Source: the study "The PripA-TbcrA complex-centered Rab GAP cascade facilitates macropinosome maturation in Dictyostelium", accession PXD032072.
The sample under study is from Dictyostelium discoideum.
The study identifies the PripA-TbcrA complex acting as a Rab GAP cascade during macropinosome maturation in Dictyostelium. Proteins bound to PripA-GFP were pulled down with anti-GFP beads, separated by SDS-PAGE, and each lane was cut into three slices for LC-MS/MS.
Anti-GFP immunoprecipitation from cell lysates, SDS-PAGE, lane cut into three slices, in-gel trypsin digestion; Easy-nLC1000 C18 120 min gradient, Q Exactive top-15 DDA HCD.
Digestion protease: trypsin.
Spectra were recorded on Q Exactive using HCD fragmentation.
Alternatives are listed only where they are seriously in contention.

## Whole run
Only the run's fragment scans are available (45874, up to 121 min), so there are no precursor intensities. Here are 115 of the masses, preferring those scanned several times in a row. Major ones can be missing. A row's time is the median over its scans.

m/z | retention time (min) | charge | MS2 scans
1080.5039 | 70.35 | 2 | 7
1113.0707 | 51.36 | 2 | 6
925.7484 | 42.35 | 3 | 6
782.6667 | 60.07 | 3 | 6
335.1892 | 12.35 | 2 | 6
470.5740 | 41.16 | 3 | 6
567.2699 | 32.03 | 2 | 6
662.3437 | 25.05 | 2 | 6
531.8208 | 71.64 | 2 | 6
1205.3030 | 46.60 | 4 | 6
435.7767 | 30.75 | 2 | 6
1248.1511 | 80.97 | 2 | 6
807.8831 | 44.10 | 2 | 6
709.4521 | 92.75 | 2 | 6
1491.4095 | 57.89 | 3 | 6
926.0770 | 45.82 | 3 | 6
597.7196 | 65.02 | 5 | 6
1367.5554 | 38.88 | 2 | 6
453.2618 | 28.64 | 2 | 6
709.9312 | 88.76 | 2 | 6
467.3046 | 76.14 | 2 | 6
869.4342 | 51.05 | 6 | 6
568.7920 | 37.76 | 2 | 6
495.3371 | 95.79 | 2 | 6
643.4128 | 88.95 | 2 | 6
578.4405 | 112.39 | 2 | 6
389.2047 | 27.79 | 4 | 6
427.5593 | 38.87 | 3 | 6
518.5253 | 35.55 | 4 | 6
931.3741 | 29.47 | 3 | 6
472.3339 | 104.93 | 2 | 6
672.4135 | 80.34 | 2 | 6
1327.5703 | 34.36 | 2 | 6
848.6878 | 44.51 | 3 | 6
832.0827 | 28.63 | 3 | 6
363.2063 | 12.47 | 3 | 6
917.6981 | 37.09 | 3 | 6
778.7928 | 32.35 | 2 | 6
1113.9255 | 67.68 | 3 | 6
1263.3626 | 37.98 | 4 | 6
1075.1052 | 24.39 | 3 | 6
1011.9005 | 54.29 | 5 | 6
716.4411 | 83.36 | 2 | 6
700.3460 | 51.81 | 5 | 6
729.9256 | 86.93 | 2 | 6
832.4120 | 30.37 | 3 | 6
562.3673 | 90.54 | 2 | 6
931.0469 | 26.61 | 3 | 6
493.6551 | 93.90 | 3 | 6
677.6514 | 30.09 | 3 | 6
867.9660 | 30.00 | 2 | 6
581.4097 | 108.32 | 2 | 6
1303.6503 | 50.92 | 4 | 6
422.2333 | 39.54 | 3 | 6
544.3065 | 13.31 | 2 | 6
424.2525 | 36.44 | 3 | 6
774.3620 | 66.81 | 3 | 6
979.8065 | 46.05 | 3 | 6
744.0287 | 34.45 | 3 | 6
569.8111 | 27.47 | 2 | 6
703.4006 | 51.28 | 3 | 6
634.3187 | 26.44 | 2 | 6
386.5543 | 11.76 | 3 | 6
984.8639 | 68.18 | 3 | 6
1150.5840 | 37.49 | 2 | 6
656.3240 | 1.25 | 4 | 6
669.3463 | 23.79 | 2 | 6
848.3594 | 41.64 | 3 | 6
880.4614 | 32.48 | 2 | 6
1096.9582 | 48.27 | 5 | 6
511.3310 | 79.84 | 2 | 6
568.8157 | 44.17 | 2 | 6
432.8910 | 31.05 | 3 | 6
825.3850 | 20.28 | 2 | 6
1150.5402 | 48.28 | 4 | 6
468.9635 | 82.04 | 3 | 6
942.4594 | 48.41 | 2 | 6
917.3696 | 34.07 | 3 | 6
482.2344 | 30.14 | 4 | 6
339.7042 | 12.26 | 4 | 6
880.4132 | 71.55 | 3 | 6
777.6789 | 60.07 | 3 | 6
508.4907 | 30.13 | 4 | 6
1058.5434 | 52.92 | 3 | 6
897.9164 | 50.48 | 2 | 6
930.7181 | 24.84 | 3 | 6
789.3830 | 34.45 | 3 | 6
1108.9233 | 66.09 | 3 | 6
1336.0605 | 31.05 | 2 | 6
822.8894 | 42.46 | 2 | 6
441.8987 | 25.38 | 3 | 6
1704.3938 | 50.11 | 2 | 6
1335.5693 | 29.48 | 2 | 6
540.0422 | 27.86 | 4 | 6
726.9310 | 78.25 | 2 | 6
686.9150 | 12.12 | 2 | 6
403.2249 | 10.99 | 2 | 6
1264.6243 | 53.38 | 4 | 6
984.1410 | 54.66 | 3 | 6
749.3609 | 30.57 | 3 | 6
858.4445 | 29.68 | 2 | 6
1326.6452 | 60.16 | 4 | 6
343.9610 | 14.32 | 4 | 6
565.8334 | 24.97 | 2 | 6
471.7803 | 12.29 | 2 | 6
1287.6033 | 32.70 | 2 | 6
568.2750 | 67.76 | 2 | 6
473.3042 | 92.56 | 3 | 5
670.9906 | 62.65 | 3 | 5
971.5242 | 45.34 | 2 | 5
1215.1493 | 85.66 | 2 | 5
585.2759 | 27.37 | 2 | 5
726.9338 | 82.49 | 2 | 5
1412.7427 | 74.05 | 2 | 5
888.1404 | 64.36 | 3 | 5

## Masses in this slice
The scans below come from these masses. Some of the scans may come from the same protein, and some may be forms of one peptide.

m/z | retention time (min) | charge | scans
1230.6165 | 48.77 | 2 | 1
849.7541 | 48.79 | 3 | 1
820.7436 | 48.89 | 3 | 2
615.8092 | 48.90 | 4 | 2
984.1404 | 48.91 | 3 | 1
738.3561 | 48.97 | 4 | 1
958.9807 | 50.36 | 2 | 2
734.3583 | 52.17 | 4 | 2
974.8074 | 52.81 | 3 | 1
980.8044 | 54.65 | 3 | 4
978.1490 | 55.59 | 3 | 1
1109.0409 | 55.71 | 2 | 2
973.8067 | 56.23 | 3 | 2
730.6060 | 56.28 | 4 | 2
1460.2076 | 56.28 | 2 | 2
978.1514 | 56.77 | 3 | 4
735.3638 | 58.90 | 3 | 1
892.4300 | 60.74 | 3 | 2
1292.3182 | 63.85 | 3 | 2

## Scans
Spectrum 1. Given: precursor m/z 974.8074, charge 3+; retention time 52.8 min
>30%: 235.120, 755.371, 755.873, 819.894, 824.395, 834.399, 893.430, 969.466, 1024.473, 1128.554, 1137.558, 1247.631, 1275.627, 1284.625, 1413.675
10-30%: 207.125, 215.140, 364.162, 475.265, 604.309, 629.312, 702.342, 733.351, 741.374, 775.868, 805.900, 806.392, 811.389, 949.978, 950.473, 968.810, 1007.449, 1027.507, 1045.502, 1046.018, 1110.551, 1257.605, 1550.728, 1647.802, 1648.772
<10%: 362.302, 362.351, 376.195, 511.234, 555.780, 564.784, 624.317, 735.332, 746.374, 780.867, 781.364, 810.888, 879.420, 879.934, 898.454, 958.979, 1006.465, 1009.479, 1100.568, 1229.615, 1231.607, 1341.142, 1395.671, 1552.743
Top candidate: ELESSRPVETFPHEFLW(+3.99)TEEVNSR - 0.90
Protein: PH domain-containing protein DDB_G0275795 (DDB_G0275795, Q1ZXL0)
Fragment ions: 376.195 [y3], 475.265 [y4], 604.309 [y5], 733.351 [y6], 834.399 [y7], 1024.473 [y8], 1137.558 [y9], 1284.625 [y10], 1413.675 [y11], 1550.728 [y12], 775.868 [y12^2], 1647.802 [y13], 824.395 [y13^2], 702.342 [b6], 1027.507 [b9], 1128.554 [b10], 564.784 [b10^2], 1275.627 [b11], 755.371 [b13^2], 819.894 [b14^2], 893.430 [b15^2], 949.978 [b16^2], 1006.465 [y8-18], 1007.449 [y8-17], 1395.671 [y11-18], 1110.551 [b10-18], 555.780 [b10-18^2], 1257.605 [b11-18], 629.312 [b11-18^2], 746.374 [b13-18^2], 810.888 [b14-18^2], 811.389 [b14-17^2], 215.140 [a2], 1100.568 [a10], 1247.631 [a11], 968.810 [prec-18^3], 207.125 [internal PH-28], 235.120 [internal PH], 364.162 [internal PHE], 511.234 [internal FPHE], 624.317 [internal PHEFL], 755.873 [b13^2 iso1], 950.473 [b16^2 iso1]

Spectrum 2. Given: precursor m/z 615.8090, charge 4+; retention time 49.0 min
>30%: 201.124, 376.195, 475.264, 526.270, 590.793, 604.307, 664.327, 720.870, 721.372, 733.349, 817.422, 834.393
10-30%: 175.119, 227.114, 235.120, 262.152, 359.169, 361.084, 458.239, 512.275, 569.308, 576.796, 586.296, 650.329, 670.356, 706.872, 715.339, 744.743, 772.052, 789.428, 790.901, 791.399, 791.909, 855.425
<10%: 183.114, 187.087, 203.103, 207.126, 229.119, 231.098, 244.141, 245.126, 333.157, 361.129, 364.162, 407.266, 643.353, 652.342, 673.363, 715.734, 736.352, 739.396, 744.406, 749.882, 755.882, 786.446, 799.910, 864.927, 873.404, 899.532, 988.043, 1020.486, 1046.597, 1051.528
Compared with scan 1, this peptide measures about 462.19 Da lighter. The peaks in common include scan 1's y3, y4, y5, y6 and y7.
Top candidate: SRPVETFPHEFLWTEEVNSR - 0.99
Protein: PH domain-containing protein DDB_G0275795 (DDB_G0275795, Q1ZXL0)
Fragment ions: 175.119 [y1], 262.152 [y2], 376.195 [y3], 475.264 [y4], 604.307 [y5], 733.349 [y6], 834.393 [y7], 1020.486 [y8], 244.141 [b2], 569.308 [b5], 670.356 [b6], 817.422 [b7], 1051.528 [b9], 526.270 [b9^2], 590.793 [b10^2], 664.327 [b11^2], 720.870 [b12^2], 245.126 [y2-17], 359.169 [y3-17], 458.239 [y4-17], 586.296 [y5-18], 715.339 [y6-18], 227.114 [b2-17], 652.342 [b6-18], 855.425 [b14-18^2], 789.428 [a7], 201.124 [internal VE-28], 203.103 [internal ET-28], 207.126 [internal PH-28], 229.119 [internal VE], 231.098 [internal ET], 235.120 [internal PH], 364.162 [internal PHE], 721.372 [b12^2 iso1]

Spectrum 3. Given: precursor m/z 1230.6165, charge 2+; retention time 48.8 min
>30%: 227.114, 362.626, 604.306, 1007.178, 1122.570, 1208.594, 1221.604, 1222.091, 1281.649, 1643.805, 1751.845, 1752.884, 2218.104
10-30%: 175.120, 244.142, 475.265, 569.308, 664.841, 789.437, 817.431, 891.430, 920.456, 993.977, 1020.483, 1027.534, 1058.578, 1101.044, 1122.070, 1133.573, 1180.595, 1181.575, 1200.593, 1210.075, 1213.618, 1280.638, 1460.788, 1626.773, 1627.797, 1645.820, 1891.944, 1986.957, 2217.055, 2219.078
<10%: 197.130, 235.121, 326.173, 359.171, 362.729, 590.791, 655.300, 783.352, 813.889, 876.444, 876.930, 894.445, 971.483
The same neutral mass as scan 2, in a different charge state and at about the same time. The peaks in common include scan 2's b2, b5, b7, b10^2, y1, y4, y5 and y8.
Top candidate: SRPVETFPHEFLWTEEVNSR - 0.90
Protein: PH domain-containing protein DDB_G0275795 (DDB_G0275795, Q1ZXL0)
Fragment ions: 175.120 [y1], 475.265 [y4], 604.306 [y5], 1020.483 [y8], 1133.573 [y9], 1280.638 [y10], 1643.805 [y13], 1891.944 [y15], 2217.055 [y18], 244.142 [b2], 569.308 [b5], 817.431 [b7], 1180.595 [b10], 590.791 [b10^2], 359.171 [y3-17], 1626.773 [y13-17], 813.889 [y13-17^2], 227.114 [b2-17], 920.456 [b15-17^2], 1221.604 [prec-18^2], 1222.091 [prec-17^2], 197.130 [internal PV], 235.121 [internal PH], 326.173 [internal PVE], 1281.649 [y10 iso1]

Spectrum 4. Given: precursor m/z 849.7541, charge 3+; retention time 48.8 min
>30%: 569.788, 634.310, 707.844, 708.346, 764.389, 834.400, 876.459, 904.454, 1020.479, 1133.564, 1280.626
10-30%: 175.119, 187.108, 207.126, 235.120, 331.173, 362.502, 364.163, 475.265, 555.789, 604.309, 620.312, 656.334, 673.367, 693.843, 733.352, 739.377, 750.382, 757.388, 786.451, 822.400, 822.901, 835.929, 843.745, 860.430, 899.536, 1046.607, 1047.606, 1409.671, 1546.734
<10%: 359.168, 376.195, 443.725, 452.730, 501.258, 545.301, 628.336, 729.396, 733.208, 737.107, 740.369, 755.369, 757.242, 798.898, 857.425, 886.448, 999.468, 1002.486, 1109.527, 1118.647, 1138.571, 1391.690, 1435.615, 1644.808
Against scan 3, this peptide measures about 87.02 Da heavier. Recurring here: scan 3's y1, y4, y5, y8, y9 and y10. Shifted by that mass, divided by the ion's charge: that scan's b2 to 331.173 (b3 here), b5 to 656.334 (b6 here), b7 to 904.454 (b8 here), b10^2 to 634.310 (b11^2 here).
Top candidate: SSRPVETFPHEFLWTEEVNSR - 0.99
Protein: PH domain-containing protein DDB_G0275795 (DDB_G0275795, Q1ZXL0)
Fragment ions: 175.119 [y1], 376.195 [y3], 475.265 [y4], 604.309 [y5], 733.352 [y6], 834.400 [y7], 1020.479 [y8], 1133.564 [y9], 1280.626 [y10], 1409.671 [y11], 1546.734 [y12], 822.400 [y13^2], 331.173 [b3], 656.334 [b6], 757.388 [b7], 904.454 [b8], 452.730 [b8^2], 501.258 [b9^2], 1138.571 [b10], 569.788 [b10^2], 634.310 [b11^2], 707.844 [b12^2], 764.389 [b13^2], 857.425 [b14^2], 359.168 [y3-17], 739.377 [b7-18], 740.369 [b7-17], 886.448 [b8-18], 443.725 [b8-18^2], 729.396 [a7], 876.459 [a8], 843.745 [prec-18^3], 207.126 [internal PH-28], 235.120 [internal PH], 364.163 [internal PHE], 708.346 [b12^2 iso1], 822.901 [y13^2 iso1]

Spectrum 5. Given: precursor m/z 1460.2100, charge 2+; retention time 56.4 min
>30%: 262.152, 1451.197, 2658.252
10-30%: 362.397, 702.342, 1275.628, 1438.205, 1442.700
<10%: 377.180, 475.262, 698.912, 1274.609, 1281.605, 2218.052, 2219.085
Against scan 1, this peptide measures about 2.99 Da lighter. Shared peaks include scan 1's b6 and b11. Moved by the same mass: scan 1's y10 to 1281.605.
Top candidate: ELESSRPVETFPHEFLWTEEVN(+0.98)SR - 0.90
Protein: PH domain-containing protein DDB_G0275795 (DDB_G0275795, Q1ZXL0)
Fragment ions: 262.152 [y2], 377.180 [y3], 1281.605 [y10], 2218.052 [y18], 1274.609 [y21^2], 702.342 [b6], 1275.628 [b11], 2658.252 [b22], 1451.197 [prec-18^2]

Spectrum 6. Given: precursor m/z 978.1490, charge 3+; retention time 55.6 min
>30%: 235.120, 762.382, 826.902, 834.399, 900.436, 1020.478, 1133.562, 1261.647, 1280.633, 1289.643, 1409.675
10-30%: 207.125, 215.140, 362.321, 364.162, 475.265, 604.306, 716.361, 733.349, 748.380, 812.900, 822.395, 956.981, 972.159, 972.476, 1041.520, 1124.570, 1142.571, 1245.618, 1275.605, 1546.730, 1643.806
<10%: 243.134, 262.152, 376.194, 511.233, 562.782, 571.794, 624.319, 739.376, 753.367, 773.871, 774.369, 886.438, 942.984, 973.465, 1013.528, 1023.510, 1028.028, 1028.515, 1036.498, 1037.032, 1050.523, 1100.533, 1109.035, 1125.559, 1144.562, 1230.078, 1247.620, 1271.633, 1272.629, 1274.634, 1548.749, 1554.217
Against scan 1, the neutral mass is about 10.02 Da heavier. Shared peaks include scan 1's y3, y4, y5, y6 and y7.
Top candidate: ELE(+14.02)SSRPVETFPHEFLWTEEVNSR - 0.65 or ELESSR(+14.02)PVETFPHEFLWTEEVNSR - 0.10 or E(+14.02)LESSRPVETFPHEFLWTEEVNSR - 0.05
Same sequence; the site is what is uncertain.
Protein: PH domain-containing protein DDB_G0275795 (DDB_G0275795, Q1ZXL0)
Fragment ions for the leading candidate: 262.152 [y2], 376.194 [y3], 475.265 [y4], 604.306 [y5], 733.349 [y6], 834.399 [y7], 1020.478 [y8], 1133.562 [y9], 1280.633 [y10], 1409.675 [y11], 1546.730 [y12], 773.871 [y12^2], 822.395 [y13^2], 1109.035 [y18^2], 243.134 [b2], 716.361 [b6], 1041.520 [b9], 1142.571 [b10], 571.794 [b10^2], 1289.643 [b11], 762.382 [b13^2], 826.902 [b14^2], 900.436 [b15^2], 956.981 [b16^2], 1100.533 [b18^2], 1023.510 [b9-18], 1124.570 [b10-18], 562.782 [b10-18^2], 1271.633 [b11-18], 215.140 [a2], 1013.528 [a9], 1261.647 [a11], 972.476 [prec-17^3], 207.125 [internal PH-28], 235.120 [internal PH], 364.162 [internal PHE], 511.233 [internal FPHE], 624.319 [internal PHEFL], 774.369 [y12^2 iso1], 1272.629 [b11-18 iso1]

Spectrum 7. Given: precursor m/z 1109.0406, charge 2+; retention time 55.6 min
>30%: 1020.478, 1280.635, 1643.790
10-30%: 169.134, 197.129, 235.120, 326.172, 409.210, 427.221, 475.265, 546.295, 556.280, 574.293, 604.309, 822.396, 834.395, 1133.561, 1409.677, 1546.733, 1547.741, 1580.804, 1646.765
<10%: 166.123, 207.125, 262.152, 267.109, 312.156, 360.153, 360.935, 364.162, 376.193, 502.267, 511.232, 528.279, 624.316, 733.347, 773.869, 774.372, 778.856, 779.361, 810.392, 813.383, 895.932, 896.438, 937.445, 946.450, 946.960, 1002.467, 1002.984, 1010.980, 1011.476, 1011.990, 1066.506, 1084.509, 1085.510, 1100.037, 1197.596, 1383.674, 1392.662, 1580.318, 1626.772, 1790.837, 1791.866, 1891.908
Against scan 2, this peptide measures about 243.14 Da lighter. Recurring here: scan 2's y2, y3, y4, y5, y6, y7 and y8. Moved by the same mass: that scan's b5 to 326.172 (b3 here), b6 to 427.221 (b4 here), b7 to 574.293 (b5 here).
Top candidate: PVETFPHEFLWTEEVNSR - 0.99
Protein: PH domain-containing protein DDB_G0275795 (DDB_G0275795, Q1ZXL0)
Fragment ions: 262.152 [y2], 376.193 [y3], 475.265 [y4], 604.309 [y5], 733.347 [y6], 834.395 [y7], 1020.478 [y8], 1133.561 [y9], 1280.635 [y10], 1409.677 [y11], 1546.733 [y12], 773.869 [y12^2], 1643.790 [y13], 822.396 [y13^2], 1790.837 [y14], 895.932 [y14^2], 1891.908 [y15], 946.450 [y15^2], 1010.980 [y16^2], 197.129 [b2], 326.172 [b3], 427.221 [b4], 574.293 [b5], 937.445 [b8], 1084.509 [b9], 1197.596 [b10], 1383.674 [b11], 1002.467 [y8-18], 1392.662 [y11-17], 1626.772 [y13-17], 813.383 [y13-18^2], 409.210 [b4-18], 556.280 [b5-18], 1066.506 [b9-18], 169.134 [a2], 546.295 [a5], 1100.037 [prec-18^2], 207.125 [internal PH-28], 235.120 [internal PH], 267.109 [internal HE], 364.162 [internal PHE], 511.232 [internal FPHE], 624.316 [internal PHEFL], 810.392 [internal PHEFLW], 774.372 [y12^2 iso1], 896.438 [y14^2 iso1], 946.960 [y15^2 iso1], 1011.476 [y16^2 iso1], 1085.510 [b9 iso1], 1547.741 [y12 iso1]

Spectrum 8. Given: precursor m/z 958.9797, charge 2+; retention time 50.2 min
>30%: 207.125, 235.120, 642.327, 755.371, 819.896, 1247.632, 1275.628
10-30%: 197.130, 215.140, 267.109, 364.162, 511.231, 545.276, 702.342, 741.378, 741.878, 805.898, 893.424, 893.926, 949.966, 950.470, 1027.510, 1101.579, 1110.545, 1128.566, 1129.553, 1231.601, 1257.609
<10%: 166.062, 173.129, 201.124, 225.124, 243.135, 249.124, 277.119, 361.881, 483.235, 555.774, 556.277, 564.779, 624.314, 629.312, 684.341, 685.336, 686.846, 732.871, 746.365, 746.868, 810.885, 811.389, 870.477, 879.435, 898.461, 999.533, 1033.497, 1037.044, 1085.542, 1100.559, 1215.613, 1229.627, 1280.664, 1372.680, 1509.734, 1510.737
Compared with scan 5, this peptide measures about 1002.46 Da lighter. Recurring here: that scan's b6 and b11. Shifted by that mass: scan 5's y18 to 1215.613 (y10 here).
Top candidate: ELESSRPVETFPHEFL - 0.99
Protein: PH domain-containing protein DDB_G0275795 (DDB_G0275795, Q1ZXL0)
Fragment ions: 545.276 [y4], 642.327 [y5], 1215.613 [y10], 243.135 [b2], 702.342 [b6], 898.461 [b8], 1027.510 [b9], 1128.566 [b10], 564.779 [b10^2], 1275.628 [b11], 1372.680 [b12], 686.846 [b12^2], 1509.734 [b13], 755.371 [b13^2], 819.896 [b14^2], 893.424 [b15^2], 624.314 [y5-18], 1100.559 [y9-18], 225.124 [b2-18], 684.341 [b6-18], 1110.545 [b10-18], 555.774 [b10-18^2], 556.277 [b10-17^2], 1257.609 [b11-18], 629.312 [b11-18^2], 746.365 [b13-18^2], 746.868 [b13-17^2], 810.885 [b14-18^2], 811.389 [b14-17^2], 215.140 [a2], 870.477 [a8], 1247.632 [a11], 949.966 [prec-18^2], 950.470 [prec-17^2], 197.130 [internal PV], 207.125 [internal PH-28], 235.120 [internal PH], 249.124 [internal TF], 267.109 [internal HE], 277.119 [internal EF], 364.162 [internal PHE], 483.235 [internal TFPH], 511.231 [internal FPHE], 893.926 [b15^2 iso1]

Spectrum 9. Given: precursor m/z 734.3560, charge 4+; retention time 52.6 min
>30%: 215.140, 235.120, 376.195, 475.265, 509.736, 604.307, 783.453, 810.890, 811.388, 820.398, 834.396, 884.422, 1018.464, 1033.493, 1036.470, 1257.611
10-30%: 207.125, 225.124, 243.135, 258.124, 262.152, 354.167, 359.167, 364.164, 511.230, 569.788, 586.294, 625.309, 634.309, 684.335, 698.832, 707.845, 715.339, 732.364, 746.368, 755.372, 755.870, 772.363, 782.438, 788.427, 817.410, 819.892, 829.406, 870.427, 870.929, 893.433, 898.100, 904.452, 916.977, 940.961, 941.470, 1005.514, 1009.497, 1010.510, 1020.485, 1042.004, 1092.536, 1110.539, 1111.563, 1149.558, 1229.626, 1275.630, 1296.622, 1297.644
Top candidate: ELESSRPVETFPHEFLW(+15.99)TEEVNSR - 0.40
Protein: PH domain-containing protein DDB_G0275795 (DDB_G0275795, Q1ZXL0), if the peptide is right
Fragment ions: 262.152 [y2], 376.195 [y3], 475.265 [y4], 604.307 [y5], 834.396 [y7], 1036.470 [y8], 1149.558 [y9], 1296.622 [y10], 898.100 [y22^3], 243.135 [b2], 1275.630 [b11], 755.372 [b13^2], 819.892 [b14^2], 893.433 [b15^2], 359.167 [y3-17], 586.294 [y5-18], 715.339 [y6-18], 1018.464 [y8-18], 509.736 [y8-18^2], 225.124 [b2-18], 354.167 [b3-18], 684.335 [b6-18], 1009.497 [b9-18], 1110.539 [b10-18], 1257.611 [b11-18], 746.368 [b13-18^2], 810.890 [b14-18^2], 811.388 [b14-17^2], 884.422 [b15-18^2], 940.961 [b16-18^2], 941.470 [b16-17^2], 1042.004 [b17-18^2], 1092.536 [b18-18^2], 215.140 [a2], 207.125 [internal PH-28], 235.120 [internal PH], 364.164 [internal PHE], 511.230 [internal FPHE], 755.870 [b13^2 iso1], 820.398 [b14^2 iso1]

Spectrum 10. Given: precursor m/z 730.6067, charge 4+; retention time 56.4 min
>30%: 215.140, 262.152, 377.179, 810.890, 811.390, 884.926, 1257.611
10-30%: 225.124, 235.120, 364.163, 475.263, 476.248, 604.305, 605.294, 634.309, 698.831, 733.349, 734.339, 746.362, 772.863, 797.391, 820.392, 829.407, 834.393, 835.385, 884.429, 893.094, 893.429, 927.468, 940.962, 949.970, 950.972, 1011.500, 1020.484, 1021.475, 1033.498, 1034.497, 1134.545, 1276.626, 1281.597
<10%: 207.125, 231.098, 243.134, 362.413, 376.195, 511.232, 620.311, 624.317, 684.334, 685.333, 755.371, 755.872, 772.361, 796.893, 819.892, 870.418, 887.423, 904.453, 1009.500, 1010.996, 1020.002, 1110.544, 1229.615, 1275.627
The same neutral mass as scan 5, at another charge and at about the same time. Recurring here: that scan's b11, y2, y3 and y10.
Top candidate: ELESSRPVETFPHEFLWTEEVN(+0.98)SR - 0.98
Protein: PH domain-containing protein DDB_G0275795 (DDB_G0275795, Q1ZXL0)
Fragment ions: 262.152 [y2], 377.179 [y3], 476.248 [y4], 605.294 [y5], 734.339 [y6], 835.385 [y7], 1021.475 [y8], 511.232 [y8^2], 1134.545 [y9], 1281.597 [y10], 893.094 [y22^3], 243.134 [b2], 1275.627 [b11], 755.371 [b13^2], 819.892 [b14^2], 893.429 [b15^2], 949.970 [b16^2], 887.423 [y14-18^2], 225.124 [b2-18], 684.334 [b6-18], 1009.500 [b9-18], 1110.544 [b10-18], 1257.611 [b11-18], 746.362 [b13-18^2], 810.890 [b14-18^2], 811.390 [b14-17^2], 884.429 [b15-18^2], 884.926 [b15-17^2], 940.962 [b16-18^2], 1034.497 [b17-17^2], 215.140 [a2], 207.125 [internal PH-28], 231.098 [internal ET], 235.120 [internal PH], 364.163 [internal PHE], 624.317 [internal PHEFL], 755.872 [b13^2 iso1], 820.392 [b14^2 iso1], 1276.626 [b11 iso1]

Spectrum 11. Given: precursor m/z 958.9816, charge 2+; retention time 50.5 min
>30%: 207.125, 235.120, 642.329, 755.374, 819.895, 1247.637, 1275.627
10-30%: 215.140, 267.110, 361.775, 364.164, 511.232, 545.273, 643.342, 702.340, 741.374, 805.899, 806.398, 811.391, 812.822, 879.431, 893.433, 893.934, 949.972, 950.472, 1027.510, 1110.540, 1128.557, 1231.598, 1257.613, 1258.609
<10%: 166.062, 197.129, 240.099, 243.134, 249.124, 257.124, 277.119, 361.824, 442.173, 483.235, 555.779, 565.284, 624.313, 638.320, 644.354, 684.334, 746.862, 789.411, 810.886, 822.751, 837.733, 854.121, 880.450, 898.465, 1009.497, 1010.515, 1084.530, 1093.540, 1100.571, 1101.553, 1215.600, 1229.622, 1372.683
Same precursor as scan 8 and at about the same time. The peaks in common include that scan's b11, b12, b13^2, b14^2, b15^2, y4, y5 and y10.
Top candidate: ELESSRPVETFPHEFL - 0.99
Protein: PH domain-containing protein DDB_G0275795 (DDB_G0275795, Q1ZXL0)
Fragment ions: 545.273 [y4], 642.329 [y5], 1215.600 [y10], 243.134 [b2], 702.340 [b6], 898.465 [b8], 1027.510 [b9], 1128.557 [b10], 1275.627 [b11], 638.320 [b11^2], 1372.683 [b12], 755.374 [b13^2], 819.895 [b14^2], 893.433 [b15^2], 624.313 [y5-18], 684.334 [b6-18], 880.450 [b8-18], 1009.497 [b9-18], 1110.540 [b10-18], 555.779 [b10-18^2], 1257.613 [b11-18], 1258.609 [b11-17], 746.862 [b13-17^2], 810.886 [b14-18^2], 811.391 [b14-17^2], 215.140 [a2], 1247.637 [a11], 949.972 [prec-18^2], 950.472 [prec-17^2], 197.129 [internal PV], 207.125 [internal PH-28], 235.120 [internal PH], 249.124 [internal TF], 267.110 [internal HE], 277.119 [internal EF], 364.164 [internal PHE], 483.235 [internal TFPH], 511.232 [internal FPHE], 893.934 [b15^2 iso1]

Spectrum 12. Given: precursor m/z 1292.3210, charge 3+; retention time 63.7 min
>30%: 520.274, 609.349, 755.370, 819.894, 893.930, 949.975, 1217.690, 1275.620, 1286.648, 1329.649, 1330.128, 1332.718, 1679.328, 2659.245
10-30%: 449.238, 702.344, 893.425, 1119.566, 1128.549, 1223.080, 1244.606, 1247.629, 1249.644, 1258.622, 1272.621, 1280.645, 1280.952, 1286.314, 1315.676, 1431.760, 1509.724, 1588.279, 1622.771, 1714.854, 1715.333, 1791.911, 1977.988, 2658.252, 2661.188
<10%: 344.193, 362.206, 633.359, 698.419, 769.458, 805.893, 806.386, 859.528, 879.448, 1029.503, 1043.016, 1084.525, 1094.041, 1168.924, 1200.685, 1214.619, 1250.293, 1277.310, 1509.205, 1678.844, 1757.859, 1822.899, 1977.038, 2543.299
Compared with scan 5, this peptide measures about 955.54 Da heavier. Recurring here: that scan's b6, b11 and b22. Shifted by that mass: that scan's y2 to 1217.690 (y11 here), y3 to 1332.718 (y12 here).
Top candidate: ELESSRPVETFPHEFLWTEEVN(+0.98)SRDLLIASQSK - 0.98
Protein: PH domain-containing protein DDB_G0275795 (DDB_G0275795, Q1ZXL0)
Fragment ions: 362.206 [y3], 449.238 [y4], 520.274 [y5], 633.359 [y6], 859.528 [y8], 1217.690 [y11], 609.349 [y11^2], 1332.718 [y12], 702.344 [b6], 1128.549 [b10], 1275.620 [b11], 1509.724 [b13], 755.370 [b13^2], 819.894 [b14^2], 893.425 [b15^2], 949.975 [b16^2], 1043.016 [b17^2], 2658.252 [b22], 344.193 [y3-18], 1315.676 [y12-17], 1084.525 [b18-18^2], 1247.629 [a11], 1286.314 [prec-18^3], 1286.648 [prec-17^3], 893.930 [b15^2 iso1], 2659.245 [b22 iso1]

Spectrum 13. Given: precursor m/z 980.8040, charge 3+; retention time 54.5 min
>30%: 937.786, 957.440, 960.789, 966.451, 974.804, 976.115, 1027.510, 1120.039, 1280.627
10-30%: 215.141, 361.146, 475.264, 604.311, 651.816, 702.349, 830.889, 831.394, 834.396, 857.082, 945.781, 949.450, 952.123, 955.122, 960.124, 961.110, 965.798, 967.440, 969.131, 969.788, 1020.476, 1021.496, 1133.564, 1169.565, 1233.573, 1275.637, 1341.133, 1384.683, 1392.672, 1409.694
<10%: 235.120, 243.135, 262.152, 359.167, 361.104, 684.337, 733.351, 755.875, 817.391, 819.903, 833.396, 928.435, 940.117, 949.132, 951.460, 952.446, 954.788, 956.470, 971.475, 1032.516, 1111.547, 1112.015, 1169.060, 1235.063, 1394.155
Relative to scan 1, the neutral mass is about 17.99 Da heavier. The peaks in common include that scan's b6, b9, b11, y4, y5, y6 and y7. Moved by the same mass, divided by the ion's charge: that scan's y13^2 to 833.396.
Top candidate: ELESSRPVETFPHEFLWTEEVNSR and a sodium ion in place of a proton (+21.982 Da), position not fixed by the fragments - 0.90
Protein: PH domain-containing protein DDB_G0275795 (DDB_G0275795, Q1ZXL0)
Fragment ions: 262.152 [y2], 475.264 [y4], 604.311 [y5], 733.351 [y6], 834.396 [y7], 1020.476 [y8], 1133.564 [y9], 1280.627 [y10], 833.396 [y13^2], 957.440 [y15^2], 1120.039 [y18^2], 857.082 [y21^3], 937.786 [y23^3], 243.135 [b2], 702.349 [b6], 1027.510 [b9], 1275.637 [b11], 830.889 [b14^2], 1169.060 [b19^2], 1233.573 [b20^2], 359.167 [y3-17], 1341.133 [y22-17^2], 684.337 [b6-18], 1111.547 [b10-17], 952.446 [b16-17^2], 215.141 [a2], 974.804 [prec-18^3], 235.120 [internal PH], 831.394 [b14^2 iso1]

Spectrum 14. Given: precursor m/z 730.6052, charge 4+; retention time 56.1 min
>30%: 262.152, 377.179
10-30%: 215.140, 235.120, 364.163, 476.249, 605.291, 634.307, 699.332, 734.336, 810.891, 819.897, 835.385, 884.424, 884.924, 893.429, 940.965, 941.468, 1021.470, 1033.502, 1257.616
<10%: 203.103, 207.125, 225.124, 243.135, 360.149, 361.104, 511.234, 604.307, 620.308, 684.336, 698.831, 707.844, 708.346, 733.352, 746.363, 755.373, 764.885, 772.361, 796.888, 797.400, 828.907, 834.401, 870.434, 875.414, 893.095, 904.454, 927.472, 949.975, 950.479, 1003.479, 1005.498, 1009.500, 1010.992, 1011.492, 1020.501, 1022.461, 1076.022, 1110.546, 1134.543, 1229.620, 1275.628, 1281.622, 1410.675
Same precursor as scan 10 and at about the same time. Recurring here: scan 10's y5, y6, y7, y8, y8^2, y9, y10 and y22^3.
Top candidate: ELESSRPVETFPHEFLWTEEVN(+0.98)SR - 0.99
Protein: PH domain-containing protein DDB_G0275795 (DDB_G0275795, Q1ZXL0)
Fragment ions: 262.152 [y2], 377.179 [y3], 476.249 [y4], 605.291 [y5], 734.336 [y6], 835.385 [y7], 1021.470 [y8], 511.234 [y8^2], 1134.543 [y9], 1281.622 [y10], 1410.675 [y11], 893.095 [y22^3], 243.135 [b2], 1275.628 [b11], 755.373 [b13^2], 819.897 [b14^2], 893.429 [b15^2], 949.975 [b16^2], 360.149 [y3-17], 225.124 [b2-18], 684.336 [b6-18], 1009.500 [b9-18], 1110.546 [b10-18], 1257.616 [b11-18], 746.363 [b13-18^2], 810.891 [b14-18^2], 884.424 [b15-18^2], 884.924 [b15-17^2], 940.965 [b16-18^2], 941.468 [b16-17^2], 215.140 [a2], 207.125 [internal PH-28], 235.120 [internal PH], 364.163 [internal PHE], 950.479 [b16^2 iso1]

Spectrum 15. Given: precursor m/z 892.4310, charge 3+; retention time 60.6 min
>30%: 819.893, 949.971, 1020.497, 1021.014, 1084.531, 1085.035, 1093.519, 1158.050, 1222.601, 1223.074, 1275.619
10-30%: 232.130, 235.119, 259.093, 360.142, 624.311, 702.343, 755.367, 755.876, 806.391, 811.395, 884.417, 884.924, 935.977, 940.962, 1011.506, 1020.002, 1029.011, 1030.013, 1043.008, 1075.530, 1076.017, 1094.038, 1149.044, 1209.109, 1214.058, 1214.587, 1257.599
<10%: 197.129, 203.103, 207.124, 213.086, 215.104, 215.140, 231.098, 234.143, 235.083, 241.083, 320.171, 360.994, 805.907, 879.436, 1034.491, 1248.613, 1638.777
Against scan 11, this peptide measures about 758.32 Da heavier. The peaks in common include that scan's b6, b11, b13^2 and b14^2.
Top candidate: ELESSRPVETFPHEFLWTEEVN - 0.90
Protein: PH domain-containing protein DDB_G0275795 (DDB_G0275795, Q1ZXL0)
Fragment ions: 232.130 [y2], 702.343 [b6], 1275.619 [b11], 755.367 [b13^2], 1638.777 [b14], 819.893 [b14^2], 949.971 [b16^2], 1043.008 [b17^2], 1093.519 [b18^2], 1158.050 [b19^2], 215.104 [y2-17], 1257.599 [b11-18], 884.417 [b15-18^2], 884.924 [b15-17^2], 940.962 [b16-18^2], 1034.491 [b17-17^2], 1084.531 [b18-18^2], 1149.044 [b19-18^2], 1214.058 [b20-17^2], 215.140 [a2], 197.129 [internal PV], 203.103 [internal ET-28], 207.124 [internal PH-28], 213.086 [internal ET-18], 231.098 [internal ET], 235.119 [internal PH], 241.083 [internal EE-18], 259.093 [internal EE], 360.142 [internal TEE], 624.311 [internal PHEFL], 755.876 [b13^2 iso1], 1085.035 [b18-18^2 iso1]

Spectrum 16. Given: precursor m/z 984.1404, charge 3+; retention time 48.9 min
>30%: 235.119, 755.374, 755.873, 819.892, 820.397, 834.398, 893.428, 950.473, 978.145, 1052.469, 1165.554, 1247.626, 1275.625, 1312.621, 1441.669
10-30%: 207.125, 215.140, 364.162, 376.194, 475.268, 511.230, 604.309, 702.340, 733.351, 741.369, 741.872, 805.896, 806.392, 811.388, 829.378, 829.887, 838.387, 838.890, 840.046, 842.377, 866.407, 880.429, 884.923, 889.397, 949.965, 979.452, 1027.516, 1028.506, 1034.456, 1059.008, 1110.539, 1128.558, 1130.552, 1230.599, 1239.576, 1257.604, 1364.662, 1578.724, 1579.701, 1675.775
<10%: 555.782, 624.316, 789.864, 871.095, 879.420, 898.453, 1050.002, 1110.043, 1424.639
Relative to scan 13, this peptide measures about 10.01 Da heavier. Recurring here: scan 13's b6, b9, b11, y4, y5, y6 and y7. Shifted by that mass, divided by the ion's charge: scan 13's y13^2 to 838.387.
Top candidate: ELESSRPVETFPHEFLW(+31.99)TEEVNSR - 0.90
Protein: PH domain-containing protein DDB_G0275795 (DDB_G0275795, Q1ZXL0)
Fragment ions: 376.194 [y3], 475.268 [y4], 604.309 [y5], 733.351 [y6], 834.398 [y7], 1052.469 [y8], 1165.554 [y9], 1312.621 [y10], 1441.669 [y11], 1578.724 [y12], 789.864 [y12^2], 1675.775 [y13], 838.387 [y13^2], 702.340 [b6], 898.453 [b8], 1027.516 [b9], 1128.558 [b10], 1275.625 [b11], 755.374 [b13^2], 819.892 [b14^2], 893.428 [b15^2], 949.965 [b16^2], 1059.008 [b17^2], 1034.456 [y8-18], 1424.639 [y11-17], 829.378 [y13-18^2], 829.887 [y13-17^2], 1110.539 [b10-18], 555.782 [b10-18^2], 1257.604 [b11-18], 811.388 [b14-17^2], 884.923 [b15-17^2], 1050.002 [b17-18^2], 215.140 [a2], 1247.626 [a11], 978.145 [prec-18^3], 207.125 [internal PH-28], 235.119 [internal PH], 364.162 [internal PHE], 511.230 [internal FPHE], 624.316 [internal PHEFL], 755.873 [b13^2 iso1], 820.397 [b14^2 iso1], 838.890 [y13^2 iso1], 950.473 [b16^2 iso1]

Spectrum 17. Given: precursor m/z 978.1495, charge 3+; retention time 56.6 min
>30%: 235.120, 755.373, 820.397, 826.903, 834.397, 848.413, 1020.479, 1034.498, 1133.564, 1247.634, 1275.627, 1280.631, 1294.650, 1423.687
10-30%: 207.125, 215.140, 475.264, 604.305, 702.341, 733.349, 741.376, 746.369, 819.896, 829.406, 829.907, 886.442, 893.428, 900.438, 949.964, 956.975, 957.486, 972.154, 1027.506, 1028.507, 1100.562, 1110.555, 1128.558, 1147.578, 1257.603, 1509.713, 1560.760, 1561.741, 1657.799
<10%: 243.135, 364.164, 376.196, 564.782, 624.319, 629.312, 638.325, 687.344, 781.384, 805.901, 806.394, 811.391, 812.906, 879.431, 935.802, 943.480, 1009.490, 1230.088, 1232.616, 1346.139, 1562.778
Compared with scan 13, this peptide measures about 7.96 Da lighter. Shared peaks include scan 13's b11, y4, y5, y6, y7, y8, y9 and y10. Shifted by that mass, divided by the ion's charge: that scan's b14^2 to 826.903, y13^2 to 829.406.
Top candidate: ELESSRPVETFPHE(+14.02)FLWTEEVNSR - 0.85
Protein: PH domain-containing protein DDB_G0275795 (DDB_G0275795, Q1ZXL0)
Fragment ions: 376.196 [y3], 475.264 [y4], 604.305 [y5], 733.349 [y6], 834.397 [y7], 1020.479 [y8], 1133.564 [y9], 1280.631 [y10], 1423.687 [y11], 1560.760 [y12], 1657.799 [y13], 829.406 [y13^2], 243.135 [b2], 702.341 [b6], 1027.506 [b9], 1128.558 [b10], 564.782 [b10^2], 1275.627 [b11], 755.373 [b13^2], 826.903 [b14^2], 900.438 [b15^2], 956.975 [b16^2], 820.397 [y13-18^2], 781.384 [b7-18], 1009.490 [b9-18], 1110.555 [b10-18], 1257.603 [b11-18], 629.312 [b11-18^2], 746.369 [b13-18^2], 215.140 [a2], 1100.562 [a10], 1247.634 [a11], 207.125 [internal PH-28], 235.120 [internal PH], 829.907 [y13^2 iso1], 1028.507 [b9 iso1]

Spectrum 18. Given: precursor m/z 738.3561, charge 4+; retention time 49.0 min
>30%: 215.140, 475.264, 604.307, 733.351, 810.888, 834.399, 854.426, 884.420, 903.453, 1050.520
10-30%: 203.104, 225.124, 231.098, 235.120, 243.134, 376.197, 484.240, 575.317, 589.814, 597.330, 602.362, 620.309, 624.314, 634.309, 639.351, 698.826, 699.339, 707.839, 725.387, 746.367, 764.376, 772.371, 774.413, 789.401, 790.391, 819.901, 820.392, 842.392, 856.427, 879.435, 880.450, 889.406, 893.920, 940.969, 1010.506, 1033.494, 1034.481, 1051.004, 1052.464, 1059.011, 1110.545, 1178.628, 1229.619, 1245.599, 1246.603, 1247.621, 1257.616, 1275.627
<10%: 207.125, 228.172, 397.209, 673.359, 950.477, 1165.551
Top candidate: ELESSRPVETFPHEFLW(+31.99)TEEVNSR - 0.40
Protein: PH domain-containing protein DDB_G0275795 (DDB_G0275795, Q1ZXL0), if the peptide is right
Fragment ions: 376.197 [y3], 475.264 [y4], 604.307 [y5], 733.351 [y6], 834.399 [y7], 1052.464 [y8], 1165.551 [y9], 1246.603 [y20^2], 243.134 [b2], 1275.627 [b11], 819.901 [b14^2], 1059.011 [b17^2], 225.124 [b2-18], 880.450 [b8-18], 1110.545 [b10-18], 1257.616 [b11-18], 746.367 [b13-18^2], 810.888 [b14-18^2], 884.420 [b15-18^2], 940.969 [b16-18^2], 215.140 [a2], 203.104 [internal ET-28], 207.125 [internal PH-28], 231.098 [internal ET], 235.120 [internal PH], 624.314 [internal PHEFL], 842.392 [internal PHEFLW(+31.99)]

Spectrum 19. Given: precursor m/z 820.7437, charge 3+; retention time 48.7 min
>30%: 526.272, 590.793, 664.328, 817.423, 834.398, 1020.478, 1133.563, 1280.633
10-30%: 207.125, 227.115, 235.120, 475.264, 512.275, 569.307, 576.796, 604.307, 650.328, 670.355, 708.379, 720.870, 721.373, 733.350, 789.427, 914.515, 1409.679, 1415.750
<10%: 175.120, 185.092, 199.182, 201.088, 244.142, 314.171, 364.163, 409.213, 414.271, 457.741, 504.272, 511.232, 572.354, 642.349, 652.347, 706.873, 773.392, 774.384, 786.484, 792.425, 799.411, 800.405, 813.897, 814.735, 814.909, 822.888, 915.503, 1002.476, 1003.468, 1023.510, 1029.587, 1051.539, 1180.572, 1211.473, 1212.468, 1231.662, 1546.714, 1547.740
Same neutral mass as scan 2, at another charge and at about the same time. Recurring here: scan 2's b11^2, b12^2, y1, y4, y5, y6, y7 and y8.
Top candidate: SRPVETFPHEFLWTEEVNSR - 0.99
Protein: PH domain-containing protein DDB_G0275795 (DDB_G0275795, Q1ZXL0)
Fragment ions: 175.120 [y1], 475.264 [y4], 604.307 [y5], 733.350 [y6], 834.398 [y7], 1020.478 [y8], 1133.563 [y9], 1280.633 [y10], 1409.679 [y11], 244.142 [b2], 569.307 [b5], 670.355 [b6], 817.423 [b7], 409.213 [b7^2], 457.741 [b8^2], 1051.539 [b9], 526.272 [b9^2], 1180.572 [b10], 590.793 [b10^2], 664.328 [b11^2], 720.870 [b12^2], 1002.476 [y8-18], 227.115 [b2-17], 652.347 [b6-18], 799.411 [b7-18], 789.427 [a7], 814.735 [prec-18^3], 207.125 [internal PH-28], 235.120 [internal PH], 364.163 [internal PHE], 511.232 [internal FPHE], 721.373 [b12^2 iso1]

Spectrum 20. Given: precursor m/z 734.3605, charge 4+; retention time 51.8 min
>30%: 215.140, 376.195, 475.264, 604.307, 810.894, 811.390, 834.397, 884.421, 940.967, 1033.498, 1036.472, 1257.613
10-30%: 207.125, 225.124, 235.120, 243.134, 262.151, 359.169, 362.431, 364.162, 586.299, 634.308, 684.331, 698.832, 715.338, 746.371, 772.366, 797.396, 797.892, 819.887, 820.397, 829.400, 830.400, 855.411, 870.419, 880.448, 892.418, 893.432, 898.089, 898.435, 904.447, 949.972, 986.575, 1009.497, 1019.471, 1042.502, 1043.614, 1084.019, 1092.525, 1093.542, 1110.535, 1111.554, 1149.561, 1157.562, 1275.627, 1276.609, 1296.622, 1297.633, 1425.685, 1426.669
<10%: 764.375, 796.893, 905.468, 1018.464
Top candidate: ELESSRPVETFPHEFLW(+15.99)TEEVNSR - 0.40
Protein: PH domain-containing protein DDB_G0275795 (DDB_G0275795, Q1ZXL0), if the peptide is right
Fragment ions: 262.151 [y2], 376.195 [y3], 475.264 [y4], 604.307 [y5], 834.397 [y7], 1036.472 [y8], 1149.561 [y9], 1296.622 [y10], 1425.685 [y11], 830.400 [y13^2], 898.089 [y22^3], 243.134 [b2], 1275.627 [b11], 819.887 [b14^2], 893.432 [b15^2], 949.972 [b16^2], 359.169 [y3-17], 586.299 [y5-18], 715.338 [y6-18], 1018.464 [y8-18], 225.124 [b2-18], 684.331 [b6-18], 880.448 [b8-18], 1009.497 [b9-18], 1110.535 [b10-18], 1257.613 [b11-18], 746.371 [b13-18^2], 810.894 [b14-18^2], 811.390 [b14-17^2], 884.421 [b15-18^2], 940.967 [b16-18^2], 1042.502 [b17-17^2], 1092.525 [b18-18^2], 215.140 [a2], 207.125 [internal PH-28], 235.120 [internal PH], 364.162 [internal PHE], 1019.471 [y8-18 iso1], 1297.633 [y10 iso1]

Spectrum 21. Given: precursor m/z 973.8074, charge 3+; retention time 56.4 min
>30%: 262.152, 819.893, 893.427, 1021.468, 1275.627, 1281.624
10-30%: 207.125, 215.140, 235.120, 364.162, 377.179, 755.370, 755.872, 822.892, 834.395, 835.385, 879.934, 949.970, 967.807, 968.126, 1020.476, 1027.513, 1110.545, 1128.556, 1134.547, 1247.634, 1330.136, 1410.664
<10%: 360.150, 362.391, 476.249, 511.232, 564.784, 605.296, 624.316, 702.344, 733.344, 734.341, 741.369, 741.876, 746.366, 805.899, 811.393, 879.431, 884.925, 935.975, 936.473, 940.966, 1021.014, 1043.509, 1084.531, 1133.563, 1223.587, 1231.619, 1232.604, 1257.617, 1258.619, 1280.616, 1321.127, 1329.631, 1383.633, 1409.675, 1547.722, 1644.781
The same neutral mass as scan 10, at another charge and at about the same time. Recurring here: that scan's y4, y5, y6, y7, y8, y8^2, y9 and y10.
Top candidate: ELESSRPVETFPHEFLWTEEVN(+0.98)SR - 0.99
Protein: PH domain-containing protein DDB_G0275795 (DDB_G0275795, Q1ZXL0)
Fragment ions: 262.152 [y2], 377.179 [y3], 476.249 [y4], 605.296 [y5], 734.341 [y6], 835.385 [y7], 1021.468 [y8], 511.232 [y8^2], 1134.547 [y9], 1281.624 [y10], 1410.664 [y11], 1547.722 [y12], 1644.781 [y13], 822.892 [y13^2], 702.344 [b6], 1027.513 [b9], 1128.556 [b10], 564.784 [b10^2], 1275.627 [b11], 755.370 [b13^2], 819.893 [b14^2], 893.427 [b15^2], 949.970 [b16^2], 1329.631 [b22^2], 360.150 [y3-17], 1330.136 [y22-18^2], 1110.545 [b10-18], 1257.617 [b11-18], 1258.619 [b11-17], 746.366 [b13-18^2], 811.393 [b14-17^2], 884.925 [b15-17^2], 940.966 [b16-18^2], 1084.531 [b18-18^2], 1321.127 [b22-17^2], 215.140 [a2], 1247.634 [a11], 967.807 [prec-18^3], 968.126 [prec-17^3], 207.125 [internal PH-28], 235.120 [internal PH], 364.162 [internal PHE], 624.316 [internal PHEFL], 755.872 [b13^2 iso1]

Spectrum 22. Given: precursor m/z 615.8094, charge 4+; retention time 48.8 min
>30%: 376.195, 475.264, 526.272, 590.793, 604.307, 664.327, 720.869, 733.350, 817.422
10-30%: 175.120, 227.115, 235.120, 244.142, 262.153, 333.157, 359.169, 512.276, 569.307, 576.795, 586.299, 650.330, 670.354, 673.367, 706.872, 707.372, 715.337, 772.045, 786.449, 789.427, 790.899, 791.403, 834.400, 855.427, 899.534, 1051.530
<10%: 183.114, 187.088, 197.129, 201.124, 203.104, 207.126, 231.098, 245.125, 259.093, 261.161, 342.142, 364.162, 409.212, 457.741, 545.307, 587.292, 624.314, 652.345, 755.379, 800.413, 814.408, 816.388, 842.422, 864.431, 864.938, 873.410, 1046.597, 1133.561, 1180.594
Same neutral mass as scan 19, at another charge and at about the same time. Shared peaks include scan 19's b11^2, b12^2, y1, y4, y5, y6, y7 and y9.
Top candidate: SRPVETFPHEFLWTEEVNSR - 0.99
Protein: PH domain-containing protein DDB_G0275795 (DDB_G0275795, Q1ZXL0)
Fragment ions: 175.120 [y1], 262.153 [y2], 376.195 [y3], 475.264 [y4], 604.307 [y5], 733.350 [y6], 834.400 [y7], 1133.561 [y9], 244.142 [b2], 569.307 [b5], 670.354 [b6], 817.422 [b7], 409.212 [b7^2], 457.741 [b8^2], 1051.530 [b9], 526.272 [b9^2], 590.793 [b10^2], 664.327 [b11^2], 720.869 [b12^2], 864.431 [b14^2], 245.125 [y2-17], 359.169 [y3-17], 586.299 [y5-18], 715.337 [y6-18], 816.388 [y7-18], 227.115 [b2-17], 652.345 [b6-18], 855.427 [b14-18^2], 789.427 [a7], 197.129 [internal PV], 203.104 [internal ET-28], 207.126 [internal PH-28], 231.098 [internal ET], 235.120 [internal PH], 259.093 [internal EE], 261.161 [internal FL], 364.162 [internal PHE], 624.314 [internal PHEFL], 864.938 [b14^2 iso1]

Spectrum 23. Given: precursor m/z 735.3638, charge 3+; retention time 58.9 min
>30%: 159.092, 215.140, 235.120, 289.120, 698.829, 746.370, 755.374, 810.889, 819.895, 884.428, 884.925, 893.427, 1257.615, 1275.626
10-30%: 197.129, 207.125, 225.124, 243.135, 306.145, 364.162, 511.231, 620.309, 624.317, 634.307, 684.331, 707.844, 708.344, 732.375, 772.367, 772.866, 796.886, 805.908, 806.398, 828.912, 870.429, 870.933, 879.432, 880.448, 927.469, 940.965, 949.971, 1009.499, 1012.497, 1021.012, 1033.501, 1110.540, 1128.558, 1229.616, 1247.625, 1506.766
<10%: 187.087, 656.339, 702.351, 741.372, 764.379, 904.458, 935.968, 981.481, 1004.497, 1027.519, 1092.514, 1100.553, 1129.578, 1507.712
Against scan 11, the neutral mass is about 287.12 Da heavier. The peaks in common include that scan's b2, b6, b9, b10, b11, b13^2, b14^2 and b15^2.
Top candidate: ELESSRPVETFPHEFLWT - 0.99
Protein: PH domain-containing protein DDB_G0275795 (DDB_G0275795, Q1ZXL0)
Fragment ions: 306.145 [y2], 981.481 [y16^2], 243.135 [b2], 702.351 [b6], 1027.519 [b9], 1128.558 [b10], 1275.626 [b11], 755.374 [b13^2], 819.895 [b14^2], 893.427 [b15^2], 949.971 [b16^2], 225.124 [b2-18], 684.331 [b6-18], 880.448 [b8-18], 1009.499 [b9-18], 1110.540 [b10-18], 1257.615 [b11-18], 746.370 [b13-18^2], 810.889 [b14-18^2], 884.428 [b15-18^2], 884.925 [b15-17^2], 940.965 [b16-18^2], 215.140 [a2], 1247.625 [a11], 197.129 [internal PV], 207.125 [internal PH-28], 235.120 [internal PH], 364.162 [internal PHE], 511.231 [internal FPHE], 624.317 [internal PHEFL], 159.092 [W immonium]

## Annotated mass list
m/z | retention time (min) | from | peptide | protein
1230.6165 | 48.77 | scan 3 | SRPVETFPHEFLWTEEVNSR | DDB_G0275795
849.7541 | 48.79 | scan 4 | SSRPVETFPHEFLWTEEVNSR | DDB_G0275795
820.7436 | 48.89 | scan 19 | SRPVETFPHEFLWTEEVNSR | DDB_G0275795
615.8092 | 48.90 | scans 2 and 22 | SRPVETFPHEFLWTEEVNSR | DDB_G0275795
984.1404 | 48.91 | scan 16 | ELESSRPVETFPHEFLW(+31.99)TEEVNSR | DDB_G0275795
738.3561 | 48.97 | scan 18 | ELESSRPVETFPHEFLW(+31.99)TEEVNSR (only a guess) | DDB_G0275795, if the peptide is right
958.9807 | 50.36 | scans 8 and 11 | ELESSRPVETFPHEFL | DDB_G0275795
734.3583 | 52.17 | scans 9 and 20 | ELESSRPVETFPHEFLW(+15.99)TEEVNSR (only a guess) | DDB_G0275795, if the peptide is right
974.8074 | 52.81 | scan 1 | ELESSRPVETFPHEFLW(+3.99)TEEVNSR | DDB_G0275795
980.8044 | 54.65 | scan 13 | ELESSRPVETFPHEFLWTEEVNSR and a sodium ion in place of a proton (+21.982 Da), position not fixed by the fragments | DDB_G0275795
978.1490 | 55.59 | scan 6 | ELE(+14.02)SSRPVETFPHEFLWTEEVNSR (site uncertain) | DDB_G0275795
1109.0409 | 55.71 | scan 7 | PVETFPHEFLWTEEVNSR | DDB_G0275795
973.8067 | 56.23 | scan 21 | ELESSRPVETFPHEFLWTEEVN(+0.98)SR | DDB_G0275795
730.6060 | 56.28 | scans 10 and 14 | ELESSRPVETFPHEFLWTEEVN(+0.98)SR | DDB_G0275795
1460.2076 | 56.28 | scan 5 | ELESSRPVETFPHEFLWTEEVN(+0.98)SR | DDB_G0275795
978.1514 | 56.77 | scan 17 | ELESSRPVETFPHE(+14.02)FLWTEEVNSR | DDB_G0275795
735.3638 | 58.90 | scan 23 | ELESSRPVETFPHEFLWT | DDB_G0275795
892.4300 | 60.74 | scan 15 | ELESSRPVETFPHEFLWTEEVN | DDB_G0275795
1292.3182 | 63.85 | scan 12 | ELESSRPVETFPHEFLWTEEVN(+0.98)SRDLLIASQSK | DDB_G0275795

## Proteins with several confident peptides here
- Scans 1, 2, 3, 4, 5, 6, 7, 8, 10, 11, 12, 13, 14, 15, 16, 17, 19, 21, 22 and 23: 8 peptides of PH domain-containing protein DDB_G0275795 (DDB_G0275795, Q1ZXL0). These scans cover residues 570-602 of its 808 residues. Scans 9, 18 and 20 may belong here too.